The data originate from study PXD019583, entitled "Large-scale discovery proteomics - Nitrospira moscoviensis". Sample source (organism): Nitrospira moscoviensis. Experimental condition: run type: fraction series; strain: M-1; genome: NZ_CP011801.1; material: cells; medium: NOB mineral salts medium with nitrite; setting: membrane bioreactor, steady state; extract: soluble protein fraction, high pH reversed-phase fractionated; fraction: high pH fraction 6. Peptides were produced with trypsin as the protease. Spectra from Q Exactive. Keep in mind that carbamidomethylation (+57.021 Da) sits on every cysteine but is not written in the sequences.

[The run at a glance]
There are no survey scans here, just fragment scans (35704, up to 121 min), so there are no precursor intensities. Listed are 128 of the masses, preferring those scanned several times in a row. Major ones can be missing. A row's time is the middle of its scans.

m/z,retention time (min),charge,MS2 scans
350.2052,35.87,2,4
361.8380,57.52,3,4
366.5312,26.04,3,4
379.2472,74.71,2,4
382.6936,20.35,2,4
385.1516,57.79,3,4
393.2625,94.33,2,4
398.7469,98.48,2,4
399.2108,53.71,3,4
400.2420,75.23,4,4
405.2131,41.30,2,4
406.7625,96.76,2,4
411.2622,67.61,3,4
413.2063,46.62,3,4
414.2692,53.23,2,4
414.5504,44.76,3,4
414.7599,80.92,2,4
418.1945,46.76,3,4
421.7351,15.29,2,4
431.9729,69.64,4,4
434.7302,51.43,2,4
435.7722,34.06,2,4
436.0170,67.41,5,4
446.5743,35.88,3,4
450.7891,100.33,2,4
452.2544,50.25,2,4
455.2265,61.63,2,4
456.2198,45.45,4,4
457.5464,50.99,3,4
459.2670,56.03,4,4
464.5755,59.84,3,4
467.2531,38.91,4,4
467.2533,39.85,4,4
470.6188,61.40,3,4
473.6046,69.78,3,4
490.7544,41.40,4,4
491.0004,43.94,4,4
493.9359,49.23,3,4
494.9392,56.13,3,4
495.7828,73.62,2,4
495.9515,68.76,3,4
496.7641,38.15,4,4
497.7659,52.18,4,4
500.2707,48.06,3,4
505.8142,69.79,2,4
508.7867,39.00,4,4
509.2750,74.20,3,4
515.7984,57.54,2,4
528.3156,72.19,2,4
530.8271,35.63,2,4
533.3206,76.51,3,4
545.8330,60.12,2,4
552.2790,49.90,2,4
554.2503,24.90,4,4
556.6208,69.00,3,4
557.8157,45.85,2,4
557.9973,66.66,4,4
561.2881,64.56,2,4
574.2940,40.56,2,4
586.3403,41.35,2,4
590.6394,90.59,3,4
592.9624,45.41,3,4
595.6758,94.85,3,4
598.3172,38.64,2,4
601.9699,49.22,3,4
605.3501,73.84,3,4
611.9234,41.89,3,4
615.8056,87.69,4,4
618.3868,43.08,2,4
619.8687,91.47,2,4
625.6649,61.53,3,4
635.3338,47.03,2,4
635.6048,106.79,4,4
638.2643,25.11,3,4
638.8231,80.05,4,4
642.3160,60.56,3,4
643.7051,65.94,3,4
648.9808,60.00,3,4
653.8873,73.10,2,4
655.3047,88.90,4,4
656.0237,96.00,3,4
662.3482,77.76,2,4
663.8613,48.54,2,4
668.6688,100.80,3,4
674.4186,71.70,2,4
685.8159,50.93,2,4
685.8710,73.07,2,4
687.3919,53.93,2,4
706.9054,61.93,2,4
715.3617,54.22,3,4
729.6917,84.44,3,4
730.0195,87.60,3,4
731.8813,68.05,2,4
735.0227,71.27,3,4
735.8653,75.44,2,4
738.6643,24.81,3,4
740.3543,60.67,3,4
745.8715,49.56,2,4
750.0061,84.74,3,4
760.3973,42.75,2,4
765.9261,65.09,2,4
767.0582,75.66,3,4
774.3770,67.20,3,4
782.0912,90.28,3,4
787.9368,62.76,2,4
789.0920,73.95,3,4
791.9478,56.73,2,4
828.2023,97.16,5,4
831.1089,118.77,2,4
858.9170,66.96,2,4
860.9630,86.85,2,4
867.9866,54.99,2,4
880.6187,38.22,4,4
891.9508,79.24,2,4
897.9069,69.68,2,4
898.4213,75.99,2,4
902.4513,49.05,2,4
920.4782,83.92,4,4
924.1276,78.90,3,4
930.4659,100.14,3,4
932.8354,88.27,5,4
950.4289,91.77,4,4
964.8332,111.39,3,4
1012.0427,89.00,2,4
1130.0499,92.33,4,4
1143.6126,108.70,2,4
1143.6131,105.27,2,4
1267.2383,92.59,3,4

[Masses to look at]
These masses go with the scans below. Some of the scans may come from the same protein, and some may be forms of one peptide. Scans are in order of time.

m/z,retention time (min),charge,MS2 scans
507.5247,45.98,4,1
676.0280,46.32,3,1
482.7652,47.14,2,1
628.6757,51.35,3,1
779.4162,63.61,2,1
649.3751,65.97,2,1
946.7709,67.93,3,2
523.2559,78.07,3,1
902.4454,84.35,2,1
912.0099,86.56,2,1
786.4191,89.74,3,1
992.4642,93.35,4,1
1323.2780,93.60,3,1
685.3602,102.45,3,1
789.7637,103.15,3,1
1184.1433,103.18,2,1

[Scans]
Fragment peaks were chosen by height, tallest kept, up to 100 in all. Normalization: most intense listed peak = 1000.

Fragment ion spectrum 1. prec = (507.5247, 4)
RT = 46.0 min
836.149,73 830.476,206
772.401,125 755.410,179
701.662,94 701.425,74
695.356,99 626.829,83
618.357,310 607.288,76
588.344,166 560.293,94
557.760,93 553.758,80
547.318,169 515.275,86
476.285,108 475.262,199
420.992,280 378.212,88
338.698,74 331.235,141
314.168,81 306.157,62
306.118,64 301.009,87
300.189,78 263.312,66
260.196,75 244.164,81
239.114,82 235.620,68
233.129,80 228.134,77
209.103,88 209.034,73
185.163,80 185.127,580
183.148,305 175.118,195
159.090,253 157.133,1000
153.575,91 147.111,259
What each peak is: y1 = 147.111 | y2 = 260.196 | y3 = 331.235 | y5 2+ = 244.164 | y12 2+ = 626.829 | y13 2+ = 695.356 | y15 2+ = 772.401 | y15 3+ = 515.275 | b2 = 185.127 | a2 = 157.133 | internal-GVA = 228.134
Plausible peptides:
* ALALNPGHADTHNNLGVALK at M+1 (0.90)

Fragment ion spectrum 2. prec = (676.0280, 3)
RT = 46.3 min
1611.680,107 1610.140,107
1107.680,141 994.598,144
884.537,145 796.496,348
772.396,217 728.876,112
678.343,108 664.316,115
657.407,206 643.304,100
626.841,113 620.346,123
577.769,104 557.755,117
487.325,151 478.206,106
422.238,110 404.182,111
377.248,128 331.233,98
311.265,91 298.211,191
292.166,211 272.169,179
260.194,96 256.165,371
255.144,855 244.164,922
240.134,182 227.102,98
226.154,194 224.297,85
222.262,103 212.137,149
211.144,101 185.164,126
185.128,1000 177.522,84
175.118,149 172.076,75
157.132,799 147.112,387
What each peak is: y1 = 147.112 | y2 = 260.194 | y3 = 331.233 | y5 = 487.325 | y5 2+ = 244.164 | y12 2+ = 626.841 | y15 2+ = 772.396 | b2 = 185.128 | b3 = 256.165 | b7-NH3 = 620.346 | a2 = 157.132 | internal-LAL = 298.211
Plausible peptides:
* ALALNPGHADTHNNLGVALK (0.90)

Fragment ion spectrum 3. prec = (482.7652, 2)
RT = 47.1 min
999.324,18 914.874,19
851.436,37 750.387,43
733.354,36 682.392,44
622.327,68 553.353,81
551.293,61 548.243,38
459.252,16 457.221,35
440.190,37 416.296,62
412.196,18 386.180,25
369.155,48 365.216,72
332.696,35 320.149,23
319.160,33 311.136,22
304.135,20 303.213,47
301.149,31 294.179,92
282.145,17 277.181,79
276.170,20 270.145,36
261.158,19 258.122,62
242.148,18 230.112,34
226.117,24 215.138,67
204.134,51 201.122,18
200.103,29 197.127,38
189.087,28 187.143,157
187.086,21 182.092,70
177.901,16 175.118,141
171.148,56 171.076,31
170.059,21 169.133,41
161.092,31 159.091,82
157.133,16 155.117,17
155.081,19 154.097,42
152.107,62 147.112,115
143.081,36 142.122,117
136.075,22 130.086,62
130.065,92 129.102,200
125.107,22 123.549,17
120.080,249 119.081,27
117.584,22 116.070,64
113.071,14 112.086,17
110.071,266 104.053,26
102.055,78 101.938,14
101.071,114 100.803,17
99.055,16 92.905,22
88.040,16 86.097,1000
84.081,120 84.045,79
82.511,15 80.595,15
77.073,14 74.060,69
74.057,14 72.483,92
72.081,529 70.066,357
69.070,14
What each peak is: y1 = 147.112 | y2 = 294.179 | y3 = 365.216 | y4 = 551.293 | y5 = 622.327 | y6 = 750.387 | y7 = 851.436 | b2 = 215.138 | y1-H2O = 129.102 | y1-NH3 = 130.086 | y2-H2O = 276.170 | b2-H2O = 197.127 | a2 = 187.143 | internal-TQA = 301.149 | internal-QAW = 386.180 | immonium T = 74.060 | immonium Q-NH3 = 84.045 | immonium K-NH3 = 84.081 | immonium L/I = 86.097 | immonium Q = 101.071 | immonium F = 120.080 | immonium W = 159.091
Plausible peptides:
* LTQAWAFK (0.99)

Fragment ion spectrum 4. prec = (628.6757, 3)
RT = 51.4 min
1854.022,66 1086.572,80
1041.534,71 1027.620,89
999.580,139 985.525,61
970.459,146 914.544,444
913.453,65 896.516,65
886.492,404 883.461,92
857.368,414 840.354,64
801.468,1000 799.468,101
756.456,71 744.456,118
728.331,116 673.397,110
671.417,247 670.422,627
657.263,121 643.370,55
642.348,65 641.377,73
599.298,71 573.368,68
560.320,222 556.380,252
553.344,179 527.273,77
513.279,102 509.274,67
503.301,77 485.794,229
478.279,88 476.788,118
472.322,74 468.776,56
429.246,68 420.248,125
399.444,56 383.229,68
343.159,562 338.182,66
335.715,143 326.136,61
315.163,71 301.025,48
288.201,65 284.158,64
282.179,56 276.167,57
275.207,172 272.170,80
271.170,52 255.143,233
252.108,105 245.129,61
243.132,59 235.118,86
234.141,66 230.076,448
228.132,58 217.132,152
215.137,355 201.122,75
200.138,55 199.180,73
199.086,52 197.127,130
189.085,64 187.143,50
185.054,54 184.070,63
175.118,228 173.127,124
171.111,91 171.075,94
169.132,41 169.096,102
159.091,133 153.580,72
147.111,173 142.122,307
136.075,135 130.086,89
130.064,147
What each peak is: y1 = 147.111 | y2 = 275.207 | y5 = 556.380 | y7 = 744.456 | y8 = 801.468 | y12 2+ = 643.370 | b2 = 201.122 | b3 = 338.182 | b5 = 599.298 | b6 = 728.331 | b7 = 857.368 | b8 = 970.459 | y1-NH3 = 130.086 | y16-NH3 2+ = 883.461 | b7-NH3 = 840.354 | a2 = 173.127 | internal-PAI = 282.179
Plausible peptides:
* TVHNFEEIIGTSPAIKK (0.99)
Probably co-isolated: NDLLGALGPMKK, charge 2, m/z 628.85; its peaks: b2 = 230.076 | b3 = 343.159 | y4 = 503.301 | y5 = 560.320 | y9 = 914.544

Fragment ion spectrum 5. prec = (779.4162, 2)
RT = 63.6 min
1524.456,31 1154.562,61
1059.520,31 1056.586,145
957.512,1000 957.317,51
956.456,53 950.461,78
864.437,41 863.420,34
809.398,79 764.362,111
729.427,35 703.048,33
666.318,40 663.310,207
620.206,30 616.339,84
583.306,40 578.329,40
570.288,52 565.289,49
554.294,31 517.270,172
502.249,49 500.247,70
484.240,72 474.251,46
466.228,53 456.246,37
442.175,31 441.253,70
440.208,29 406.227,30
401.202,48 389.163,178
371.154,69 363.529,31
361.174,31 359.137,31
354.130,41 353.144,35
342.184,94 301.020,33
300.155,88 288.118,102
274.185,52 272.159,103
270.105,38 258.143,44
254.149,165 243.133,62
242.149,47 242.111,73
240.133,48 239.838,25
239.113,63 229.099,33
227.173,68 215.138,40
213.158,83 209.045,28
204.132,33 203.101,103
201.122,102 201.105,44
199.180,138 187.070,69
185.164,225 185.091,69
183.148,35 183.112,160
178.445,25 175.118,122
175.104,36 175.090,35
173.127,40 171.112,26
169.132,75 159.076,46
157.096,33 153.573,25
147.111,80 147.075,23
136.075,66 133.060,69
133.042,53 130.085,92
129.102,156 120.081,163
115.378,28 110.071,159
What each peak is: y1 = 175.118 | y5 = 517.270 | y6 = 616.339 | y7 = 729.427 | y9 = 957.512 | y10 = 1056.586 | b2 = 203.101 | b4 = 389.163 | b5 = 502.249 | y5-NH3 = 500.247 | b2-H2O = 185.091 | b3-H2O = 242.111 | b4-H2O = 371.154 | b5-H2O = 484.240 | b6-H2O = 583.306 | a2 = 175.104 | a5 = 474.251 | internal-TGE-H2O = 270.105 | internal-TGE = 288.118 | internal-GEI = 300.155 | internal-PMI = 342.184 | internal-TGEI = 401.202 | internal-IVPM = 441.253
Plausible peptides:
* TTGEIVPMIVPSSAR (0.99)
Probably co-isolated: ISGACDFCAGAFGVK, charge 2, m/z 780.35; its peaks: y1 = 147.111 | b2 = 201.122 | b3 = 258.143 | y6 = 578.329 | y8 = 809.398 | y9 = 956.456

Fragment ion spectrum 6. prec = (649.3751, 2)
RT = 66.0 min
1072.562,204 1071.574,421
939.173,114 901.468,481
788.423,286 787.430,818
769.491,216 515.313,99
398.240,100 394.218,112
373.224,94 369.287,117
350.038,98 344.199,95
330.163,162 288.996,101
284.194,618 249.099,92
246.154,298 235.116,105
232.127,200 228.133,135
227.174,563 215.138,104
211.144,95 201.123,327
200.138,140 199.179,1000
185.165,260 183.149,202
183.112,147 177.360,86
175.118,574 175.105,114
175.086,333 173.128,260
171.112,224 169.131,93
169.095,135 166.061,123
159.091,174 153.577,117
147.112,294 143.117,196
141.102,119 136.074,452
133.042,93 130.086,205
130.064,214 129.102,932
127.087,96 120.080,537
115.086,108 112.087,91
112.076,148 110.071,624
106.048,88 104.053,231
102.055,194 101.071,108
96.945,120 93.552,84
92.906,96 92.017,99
What each peak is: y1 = 175.118 | y2 = 246.154 | y7 = 787.430 | y7 2+ = 394.218 | y8 = 901.468 | y10 = 1071.574 | b2 = 227.174 | b3 = 284.194 | a2 = 199.179 | internal-LGLN = 398.240 | immonium E = 102.055 | immonium R-NH3 = 112.087
Plausible peptides:
* ILGLNPTTLEAR (0.99)

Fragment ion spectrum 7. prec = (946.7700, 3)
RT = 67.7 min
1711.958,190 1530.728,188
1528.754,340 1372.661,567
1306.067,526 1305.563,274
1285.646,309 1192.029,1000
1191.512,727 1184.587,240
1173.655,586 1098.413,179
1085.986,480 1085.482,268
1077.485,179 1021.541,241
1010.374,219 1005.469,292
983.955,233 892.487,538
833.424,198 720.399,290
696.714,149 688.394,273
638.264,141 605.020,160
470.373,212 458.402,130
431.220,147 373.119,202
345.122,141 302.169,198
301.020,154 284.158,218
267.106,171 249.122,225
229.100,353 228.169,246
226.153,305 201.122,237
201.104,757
What each peak is: y6 = 688.394 | y8 = 892.487 | y9 = 1021.541 | y10 = 1184.587 | y11 = 1285.646 | y12 = 1372.661 | y14 = 1528.754 | y18 2+ = 1005.469 | y19 2+ = 1085.482 | y21 2+ = 1191.512 | y23 2+ = 1305.563 | b2 = 228.169 | internal-CPS = 345.122 | internal-PSCHGV = 638.264 | y19 2+ isotope = 1085.986 | y23 2+ isotope = 1306.067
Plausible peptides:
* KVPMPDCPSCHGVSTYEGFTLEAVR at M+1 (0.99)

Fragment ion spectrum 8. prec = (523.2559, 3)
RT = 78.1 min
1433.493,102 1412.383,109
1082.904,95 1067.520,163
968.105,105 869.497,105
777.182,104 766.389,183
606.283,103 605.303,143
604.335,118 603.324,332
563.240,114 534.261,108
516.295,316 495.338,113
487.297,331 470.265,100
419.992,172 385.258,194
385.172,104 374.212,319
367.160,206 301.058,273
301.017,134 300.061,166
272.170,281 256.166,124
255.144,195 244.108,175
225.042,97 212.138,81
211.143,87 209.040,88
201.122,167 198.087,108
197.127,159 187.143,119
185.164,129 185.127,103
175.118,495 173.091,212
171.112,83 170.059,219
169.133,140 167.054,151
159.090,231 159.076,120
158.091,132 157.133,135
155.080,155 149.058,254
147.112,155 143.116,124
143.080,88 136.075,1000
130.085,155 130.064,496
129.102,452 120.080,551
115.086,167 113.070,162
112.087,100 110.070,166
What each peak is: y1 = 175.118 | y2 = 272.170 | y3 = 385.258 | y4 = 516.295 | y5 = 603.324 | y6 = 766.389 | y9 = 1067.520 | y9 2+ = 534.261 | b2 = 159.076 | y1-NH3 = 158.091 | y2-NH3 = 255.144 | b3-H2O = 198.087 | immonium R-NH3 = 112.087 | immonium Y = 136.075 | immonium W = 159.090
Plausible peptides:
* GTGWVTAEYSMLPR (0.99)

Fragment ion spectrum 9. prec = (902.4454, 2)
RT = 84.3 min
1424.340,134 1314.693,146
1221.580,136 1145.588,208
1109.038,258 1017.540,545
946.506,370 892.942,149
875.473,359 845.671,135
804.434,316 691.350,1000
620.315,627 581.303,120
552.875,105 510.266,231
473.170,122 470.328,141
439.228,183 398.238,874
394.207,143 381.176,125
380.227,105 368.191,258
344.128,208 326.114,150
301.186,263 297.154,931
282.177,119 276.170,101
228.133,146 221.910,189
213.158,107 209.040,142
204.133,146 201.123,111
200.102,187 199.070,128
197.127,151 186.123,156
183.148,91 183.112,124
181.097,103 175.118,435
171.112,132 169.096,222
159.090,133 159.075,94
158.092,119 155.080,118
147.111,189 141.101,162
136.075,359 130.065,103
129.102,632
What each peak is: y1 = 175.118 | y5 = 620.315 | y6 = 691.350 | y7 = 804.434 | y8 = 875.473 | y9 = 946.506 | y10 = 1017.540 | y11 = 1145.588 | y1-NH3 = 158.092 | p-H2O 2+ = 892.942 | internal-PAQ = 297.154 | internal-PAQA = 368.191 | internal-PAQAA = 439.228 | internal-PAQAAA = 510.266
Plausible peptides:
* CSIEPAQAAAIAPSFNR at M+1 (0.99)

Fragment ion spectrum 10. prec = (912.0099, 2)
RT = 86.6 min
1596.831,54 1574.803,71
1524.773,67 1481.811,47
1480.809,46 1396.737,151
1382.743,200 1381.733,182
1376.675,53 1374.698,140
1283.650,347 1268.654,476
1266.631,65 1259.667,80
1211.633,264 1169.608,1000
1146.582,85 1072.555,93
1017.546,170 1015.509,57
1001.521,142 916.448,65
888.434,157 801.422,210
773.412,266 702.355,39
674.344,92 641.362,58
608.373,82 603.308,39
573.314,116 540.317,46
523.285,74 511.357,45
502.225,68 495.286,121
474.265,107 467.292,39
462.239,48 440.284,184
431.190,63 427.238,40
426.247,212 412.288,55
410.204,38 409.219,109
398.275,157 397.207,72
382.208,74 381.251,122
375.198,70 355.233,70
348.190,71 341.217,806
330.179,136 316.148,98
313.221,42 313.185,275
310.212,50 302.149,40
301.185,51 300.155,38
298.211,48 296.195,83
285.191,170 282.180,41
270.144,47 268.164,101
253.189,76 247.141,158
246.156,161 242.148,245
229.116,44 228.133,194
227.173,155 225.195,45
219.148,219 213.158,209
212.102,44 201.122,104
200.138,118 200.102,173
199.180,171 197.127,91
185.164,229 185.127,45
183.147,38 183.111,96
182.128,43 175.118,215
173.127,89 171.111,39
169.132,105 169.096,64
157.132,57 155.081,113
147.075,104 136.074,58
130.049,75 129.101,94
What each peak is: y1 = 175.118 | y2 = 246.156 | y3 = 375.198 | y4 = 474.265 | y5 = 603.308 | y6 = 674.344 | y7 = 773.412 | y8 = 888.434 | y9 = 1001.521 | y10 = 1072.555 | y11 = 1169.608 | y12 = 1283.650 | y13 = 1396.737 | b2 = 227.173 | b3 = 298.211 | b4 = 355.233 | y12-NH3 = 1266.631 | a2 = 199.180 | internal-AGA = 200.102 | internal-LAG = 242.148 | internal-PAL = 282.180 | internal-ALD = 300.155 | internal-LAGA = 313.185 | internal-PALD = 397.207
Plausible peptides:
* LLAGALNPALDVAEVEAR at M+1 (0.90)

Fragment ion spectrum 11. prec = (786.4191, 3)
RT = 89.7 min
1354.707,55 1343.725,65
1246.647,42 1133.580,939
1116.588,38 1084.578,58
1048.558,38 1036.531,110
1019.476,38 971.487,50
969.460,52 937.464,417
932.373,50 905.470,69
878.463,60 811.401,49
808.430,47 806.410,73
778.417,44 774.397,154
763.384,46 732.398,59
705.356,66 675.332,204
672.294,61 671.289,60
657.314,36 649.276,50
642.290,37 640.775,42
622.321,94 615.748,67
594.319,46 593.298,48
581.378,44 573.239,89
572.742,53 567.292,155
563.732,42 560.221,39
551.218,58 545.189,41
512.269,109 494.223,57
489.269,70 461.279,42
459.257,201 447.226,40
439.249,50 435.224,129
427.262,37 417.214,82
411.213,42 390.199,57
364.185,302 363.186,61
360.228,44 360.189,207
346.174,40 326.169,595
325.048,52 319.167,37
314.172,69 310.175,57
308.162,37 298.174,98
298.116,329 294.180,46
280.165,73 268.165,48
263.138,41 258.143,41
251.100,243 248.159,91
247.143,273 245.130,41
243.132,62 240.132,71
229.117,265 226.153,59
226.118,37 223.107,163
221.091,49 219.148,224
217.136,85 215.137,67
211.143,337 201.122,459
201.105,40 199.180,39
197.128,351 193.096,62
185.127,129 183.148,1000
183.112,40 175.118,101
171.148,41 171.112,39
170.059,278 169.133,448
What each peak is: y2 = 248.159 | y3 = 363.186 | y4 = 494.223 | y5 = 593.298 | y9 = 971.487 | y10 = 1084.578 | y14 = 1354.707 | y19 2+ = 905.470 | b2 = 251.100 | b3 = 364.185 | b4 = 435.224 | b3-H2O = 346.174 | b4-H2O = 417.214 | a2 = 223.107
Plausible peptides:
* SYLAIPVTSAGGGVLGHLAVMDTK (0.90)
Probably co-isolated: DLPIPVYVYTTYK, charge 2, m/z 786.42; its peaks: b2 = 229.117 | y2 = 310.175 | b3 = 326.169 | y4 = 512.269 | y5 = 675.332 | y6 = 774.397 | y7 = 937.464 | y8 = 1036.531 | y9 = 1133.580 | y11 = 1343.725

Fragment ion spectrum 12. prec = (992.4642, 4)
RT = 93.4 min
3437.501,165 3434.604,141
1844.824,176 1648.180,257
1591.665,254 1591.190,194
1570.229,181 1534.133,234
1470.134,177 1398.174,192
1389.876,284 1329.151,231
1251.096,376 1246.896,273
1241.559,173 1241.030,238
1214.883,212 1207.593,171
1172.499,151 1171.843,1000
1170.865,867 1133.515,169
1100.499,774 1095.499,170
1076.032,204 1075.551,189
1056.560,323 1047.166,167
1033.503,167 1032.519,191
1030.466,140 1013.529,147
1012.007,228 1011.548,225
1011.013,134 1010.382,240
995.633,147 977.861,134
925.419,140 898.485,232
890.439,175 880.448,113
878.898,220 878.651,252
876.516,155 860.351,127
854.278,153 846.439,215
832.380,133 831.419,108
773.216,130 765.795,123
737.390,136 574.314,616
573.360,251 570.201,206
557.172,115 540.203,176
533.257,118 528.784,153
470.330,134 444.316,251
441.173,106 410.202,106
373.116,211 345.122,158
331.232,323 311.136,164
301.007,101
What each peak is: y3 = 331.232 | y4 = 444.316 | y5 = 573.360 | y9 = 1032.519 | y13 2+ = 737.390 | y18 2+ = 1011.013 | y19 2+ = 1075.551 | y21 2+ = 1207.593 | y22 2+ = 1251.096 | y24 2+ = 1329.151 | y31 3+ = 1170.865 | y33 3+ = 1246.896 | b8 = 925.419 | b10 = 1172.499 | internal-CPS = 345.122 | internal-PDC = 373.116
Plausible peptides:
* KVPMPDCPSCHGVSTYEGFTLEAVRDWGTDELIAK at M+1 (0.90)

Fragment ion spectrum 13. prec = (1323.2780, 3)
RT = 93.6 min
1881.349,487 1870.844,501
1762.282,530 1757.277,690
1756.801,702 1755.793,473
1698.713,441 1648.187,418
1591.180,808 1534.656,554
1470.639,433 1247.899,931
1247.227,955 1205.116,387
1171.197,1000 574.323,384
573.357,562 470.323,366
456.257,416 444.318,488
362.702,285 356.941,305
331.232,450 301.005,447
What each peak is: y3 = 331.232 | y4 = 444.318 | y5 = 573.357 | y31 2+ = 1755.793 | b4 = 456.257 | b14-H2O = 1534.656
Plausible peptides:
* KVPMPDCPSCHGVSTYEGFTLEAVRDWGTDELIAK at M+2 (0.60)
* none of these (0.40)

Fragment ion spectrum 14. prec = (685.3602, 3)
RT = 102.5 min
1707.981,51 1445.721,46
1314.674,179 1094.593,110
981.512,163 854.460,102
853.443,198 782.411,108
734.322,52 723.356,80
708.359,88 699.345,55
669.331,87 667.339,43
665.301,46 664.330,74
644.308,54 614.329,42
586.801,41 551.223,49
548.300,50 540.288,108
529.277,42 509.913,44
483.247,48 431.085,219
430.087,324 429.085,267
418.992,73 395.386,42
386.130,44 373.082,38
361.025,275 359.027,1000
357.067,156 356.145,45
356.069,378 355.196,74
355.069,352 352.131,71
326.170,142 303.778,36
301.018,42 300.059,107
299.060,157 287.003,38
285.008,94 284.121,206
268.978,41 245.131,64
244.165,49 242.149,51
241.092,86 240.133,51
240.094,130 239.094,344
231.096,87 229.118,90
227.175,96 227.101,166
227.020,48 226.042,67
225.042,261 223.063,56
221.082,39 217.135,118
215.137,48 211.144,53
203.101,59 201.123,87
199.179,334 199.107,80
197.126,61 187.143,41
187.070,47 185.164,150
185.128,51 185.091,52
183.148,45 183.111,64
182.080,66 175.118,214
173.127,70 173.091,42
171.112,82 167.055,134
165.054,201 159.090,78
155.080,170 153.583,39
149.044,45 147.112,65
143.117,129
What each peak is: y1 = 175.118 | y4 = 540.288 | y5 = 669.331 | y6 = 782.411 | y7 = 853.443 | y8 = 981.512 | y9 = 1094.593 | y11 = 1314.674 | y12 = 1445.721 | y12 2+ = 723.356 | b2 = 227.175 | y5-H2O 2+ = 326.170 | a2 = 199.179
Plausible peptides:
* LLGPEVMGYLQALEHLDR (0.99)

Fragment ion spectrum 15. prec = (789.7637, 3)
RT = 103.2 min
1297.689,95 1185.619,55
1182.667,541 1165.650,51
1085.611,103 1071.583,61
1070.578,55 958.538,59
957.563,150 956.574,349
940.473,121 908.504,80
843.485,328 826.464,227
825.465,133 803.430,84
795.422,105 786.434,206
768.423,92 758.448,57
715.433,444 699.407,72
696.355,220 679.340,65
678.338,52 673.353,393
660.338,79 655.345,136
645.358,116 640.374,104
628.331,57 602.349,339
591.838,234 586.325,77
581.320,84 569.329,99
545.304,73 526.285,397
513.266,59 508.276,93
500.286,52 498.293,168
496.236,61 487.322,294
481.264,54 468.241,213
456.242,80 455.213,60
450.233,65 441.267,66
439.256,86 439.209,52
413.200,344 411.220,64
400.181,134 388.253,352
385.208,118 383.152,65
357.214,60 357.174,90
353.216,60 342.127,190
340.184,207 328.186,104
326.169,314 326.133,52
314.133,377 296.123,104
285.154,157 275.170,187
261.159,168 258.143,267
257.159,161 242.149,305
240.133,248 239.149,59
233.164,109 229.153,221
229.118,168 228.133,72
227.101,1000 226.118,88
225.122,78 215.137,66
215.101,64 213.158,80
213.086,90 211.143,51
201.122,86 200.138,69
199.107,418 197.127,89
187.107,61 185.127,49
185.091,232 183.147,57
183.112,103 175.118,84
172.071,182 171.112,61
What each peak is: y2 = 275.170 | y3 = 388.253 | y4 = 487.322 | y5 = 602.349 | y6 = 715.433 | y7 = 843.485 | y8 = 956.574 | y9 = 1085.611 | y10 = 1182.667 | y10 2+ = 591.838 | y11 = 1297.689 | b2 = 185.091 | b3 = 314.133 | b4 = 413.200 | b5 = 526.285 | b6 = 673.353 | b7 = 786.434 | b10 = 1070.578 | b11 = 1185.619 | y2-H2O = 257.159 | y2-NH3 = 258.143 | y7-NH3 = 826.464 | y10-NH3 = 1165.650 | b3-H2O = 296.123 | b5-H2O = 508.276 | b6-H2O = 655.345 | b7-H2O = 768.423 | b9-NH3 = 940.473 | a4 = 385.208 | a5 = 498.293 | a6 = 645.358 | internal-LG = 171.112 | internal-GN = 172.071 | internal-DV-CO = 187.107 | internal-PE-CO = 199.107 | internal-NI-CO = 200.138 | internal-EV-CO = 201.122 | internal-DP = 213.086 | internal-VL = 213.158 | internal-DV = 215.101 | internal-PE = 227.101 | internal-NI = 228.133 | internal-EV = 229.118 | internal-LF-CO = 233.164 | internal-LQ = 242.149 | internal-LF = 261.159 | internal-LGN = 285.154 | internal-PEV = 326.169 | internal-LDV = 328.186 | internal-PEL = 340.184 | internal-DPE = 342.127 | internal-QLD = 357.174 | internal-GNID = 400.181 | internal-PEVL = 439.256 | internal-LDVL = 441.267 | internal-IDPE = 455.213 | internal-QLDV = 456.242 | internal-PELQ = 468.241 | internal-PEVLF = 586.325 | internal-PELQLD = 696.355 | internal-PEVLFL = 699.407 | b10 isotope = 1071.583
Plausible peptides:
* SPEVLFLGNIDPELQLDVLQK (0.99)

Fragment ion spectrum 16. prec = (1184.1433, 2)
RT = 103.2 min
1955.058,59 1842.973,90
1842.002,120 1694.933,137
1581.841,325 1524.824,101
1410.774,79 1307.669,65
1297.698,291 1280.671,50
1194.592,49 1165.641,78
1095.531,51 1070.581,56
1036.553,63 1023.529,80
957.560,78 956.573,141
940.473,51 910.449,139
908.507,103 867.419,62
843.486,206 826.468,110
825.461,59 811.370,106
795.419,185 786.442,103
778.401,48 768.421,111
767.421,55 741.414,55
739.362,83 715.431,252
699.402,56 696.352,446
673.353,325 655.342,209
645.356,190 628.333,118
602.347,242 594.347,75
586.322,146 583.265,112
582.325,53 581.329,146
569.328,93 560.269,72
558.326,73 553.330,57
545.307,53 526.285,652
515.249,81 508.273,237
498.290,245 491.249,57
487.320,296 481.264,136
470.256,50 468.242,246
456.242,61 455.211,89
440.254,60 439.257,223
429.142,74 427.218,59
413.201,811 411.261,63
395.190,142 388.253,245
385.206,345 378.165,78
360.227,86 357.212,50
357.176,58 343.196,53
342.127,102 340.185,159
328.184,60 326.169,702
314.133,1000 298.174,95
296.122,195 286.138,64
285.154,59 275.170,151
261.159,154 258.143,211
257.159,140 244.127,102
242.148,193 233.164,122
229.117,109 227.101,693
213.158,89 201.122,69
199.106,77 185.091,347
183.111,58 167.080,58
Same neutral mass as scan 15, in a different charge state and at about the same time. Recurring here: that scan's y2, y3, y4, y5, y6, y7, y8 and y11.
What each peak is: y2 = 275.170 | y3 = 388.253 | y4 = 487.320 | y5 = 602.347 | y6 = 715.431 | y7 = 843.486 | y8 = 956.573 | y11 = 1297.698 | y12 = 1410.774 | y13 = 1524.824 | y14 = 1581.841 | y15 = 1694.933 | y16 = 1842.002 | y17 = 1955.058 | b2 = 185.091 | b3 = 314.133 | b4 = 413.201 | b5 = 526.285 | b6 = 673.353 | b7 = 786.442 | b10 = 1070.581 | y2-H2O = 257.159 | y2-NH3 = 258.143 | y7-NH3 = 826.468 | y10-NH3 = 1165.641 | y11-NH3 = 1280.671 | b2-H2O = 167.080 | b3-H2O = 296.122 | b4-H2O = 395.190 | b5-H2O = 508.273 | b6-H2O = 655.342 | b7-H2O = 768.421 | b9-NH3 = 940.473 | a3 = 286.138 | a4 = 385.206 | a5 = 498.290 | a6 = 645.356 | internal-PE-CO = 199.106 | internal-EV-CO = 201.122 | internal-VL = 213.158 | internal-PE = 227.101 | internal-EV = 229.117 | internal-LF-CO = 233.164 | internal-LQ = 242.148 | internal-LF = 261.159 | internal-LGN = 285.154 | internal-PEV = 326.169 | internal-LDV = 328.184 | internal-PEL = 340.185 | internal-DPE = 342.127 | internal-QLD = 357.176 | internal-VLF = 360.227 | internal-IDPE = 455.211 | internal-QLDV = 456.242 | internal-PELQ = 468.242 | internal-LQLD = 470.256 | internal-PELQL = 581.329 | internal-PEVLF = 586.322 | internal-PELQLD = 696.352 | internal-PEVLFL = 699.402
Plausible peptides:
* SPEVLFLGNIDPELQLDVLQK (0.99)

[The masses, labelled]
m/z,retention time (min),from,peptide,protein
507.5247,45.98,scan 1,ALALNPGHADTHNNLGVALK at M+1,Uncharacterized protein (A0A0K2GFA2)
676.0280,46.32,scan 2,ALALNPGHADTHNNLGVALK,Uncharacterized protein (A0A0K2GFA2)
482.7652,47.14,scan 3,LTQAWAFK,Uncharacterized protein (A0A0K2GFA2)
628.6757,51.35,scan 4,TVHNFEEIIGTSPAIKK,"Transcriptional regulator, NifA subfamily, Fis Family (A0A0K2GHP8)"
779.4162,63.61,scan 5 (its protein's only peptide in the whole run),TTGEIVPMIVPSSAR,TPM domain-containing protein (A0A0K2GJI0) (rests on one peptide)
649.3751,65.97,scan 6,ILGLNPTTLEAR,"Transcriptional regulator, NifA subfamily, Fis Family (A0A0K2GHP8)"
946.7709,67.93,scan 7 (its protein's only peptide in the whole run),KVPMPDCPSCHGVSTYEGFTLEAVR at M+1,Uncharacterized protein (A0A0K2GJ63) (rests on one peptide)
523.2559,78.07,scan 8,GTGWVTAEYSMLPR,rph
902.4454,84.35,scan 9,CSIEPAQAAAIAPSFNR at M+1,Uncharacterized protein (A0A0K2GFA2)
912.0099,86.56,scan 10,LLAGALNPALDVAEVEAR at M+1,Uncharacterized protein (A0A0K2GFA2)
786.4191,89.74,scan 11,SYLAIPVTSAGGGVLGHLAVMDTK,"Transcriptional regulator, NifA subfamily, Fis Family (A0A0K2GHP8)"
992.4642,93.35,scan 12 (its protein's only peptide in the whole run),KVPMPDCPSCHGVSTYEGFTLEAVRDWGTDELIAK at M+1,Uncharacterized protein (A0A0K2GJ63) (rests on one peptide)
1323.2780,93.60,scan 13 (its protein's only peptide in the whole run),KVPMPDCPSCHGVSTYEGFTLEAVRDWGTDELIAK at M+2 (uncertain),"Uncharacterized protein (A0A0K2GJ63), if the peptide is right (rests on one peptide)"
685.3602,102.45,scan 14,LLGPEVMGYLQALEHLDR,Uncharacterized protein (A0A0K2GFA2)
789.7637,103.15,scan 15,SPEVLFLGNIDPELQLDVLQK,"Putative Carbohydrate/purine kinase, PfkB family (A0A0K2GGL4)"
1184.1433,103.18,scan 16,SPEVLFLGNIDPELQLDVLQK,"Putative Carbohydrate/purine kinase, PfkB family (A0A0K2GGL4)"

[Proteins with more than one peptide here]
- Scans 1, 2, 3, 9, 10 and 14: 5 peptides of Uncharacterized protein (NITMOv2_3243, A0A0K2GFA2). These scans cover residues 153-172, 291-308, 320-336, 346-363 and 438-445 of its 565 residues.
- Scans 4, 6 and 11: 3 peptides of Transcriptional regulator, NifA subfamily, Fis Family (NITMOv2_4005, A0A0K2GHP8). These scans cover residues 287-310, 483-499 and 775-786 of its 797 residues.
- Scans 7 and 12: 2 peptides of Uncharacterized protein (NITMOv2_4300, A0A0K2GJ63). These scans cover residues 31-65 of its 90 residues. Scan 13 may belong here too.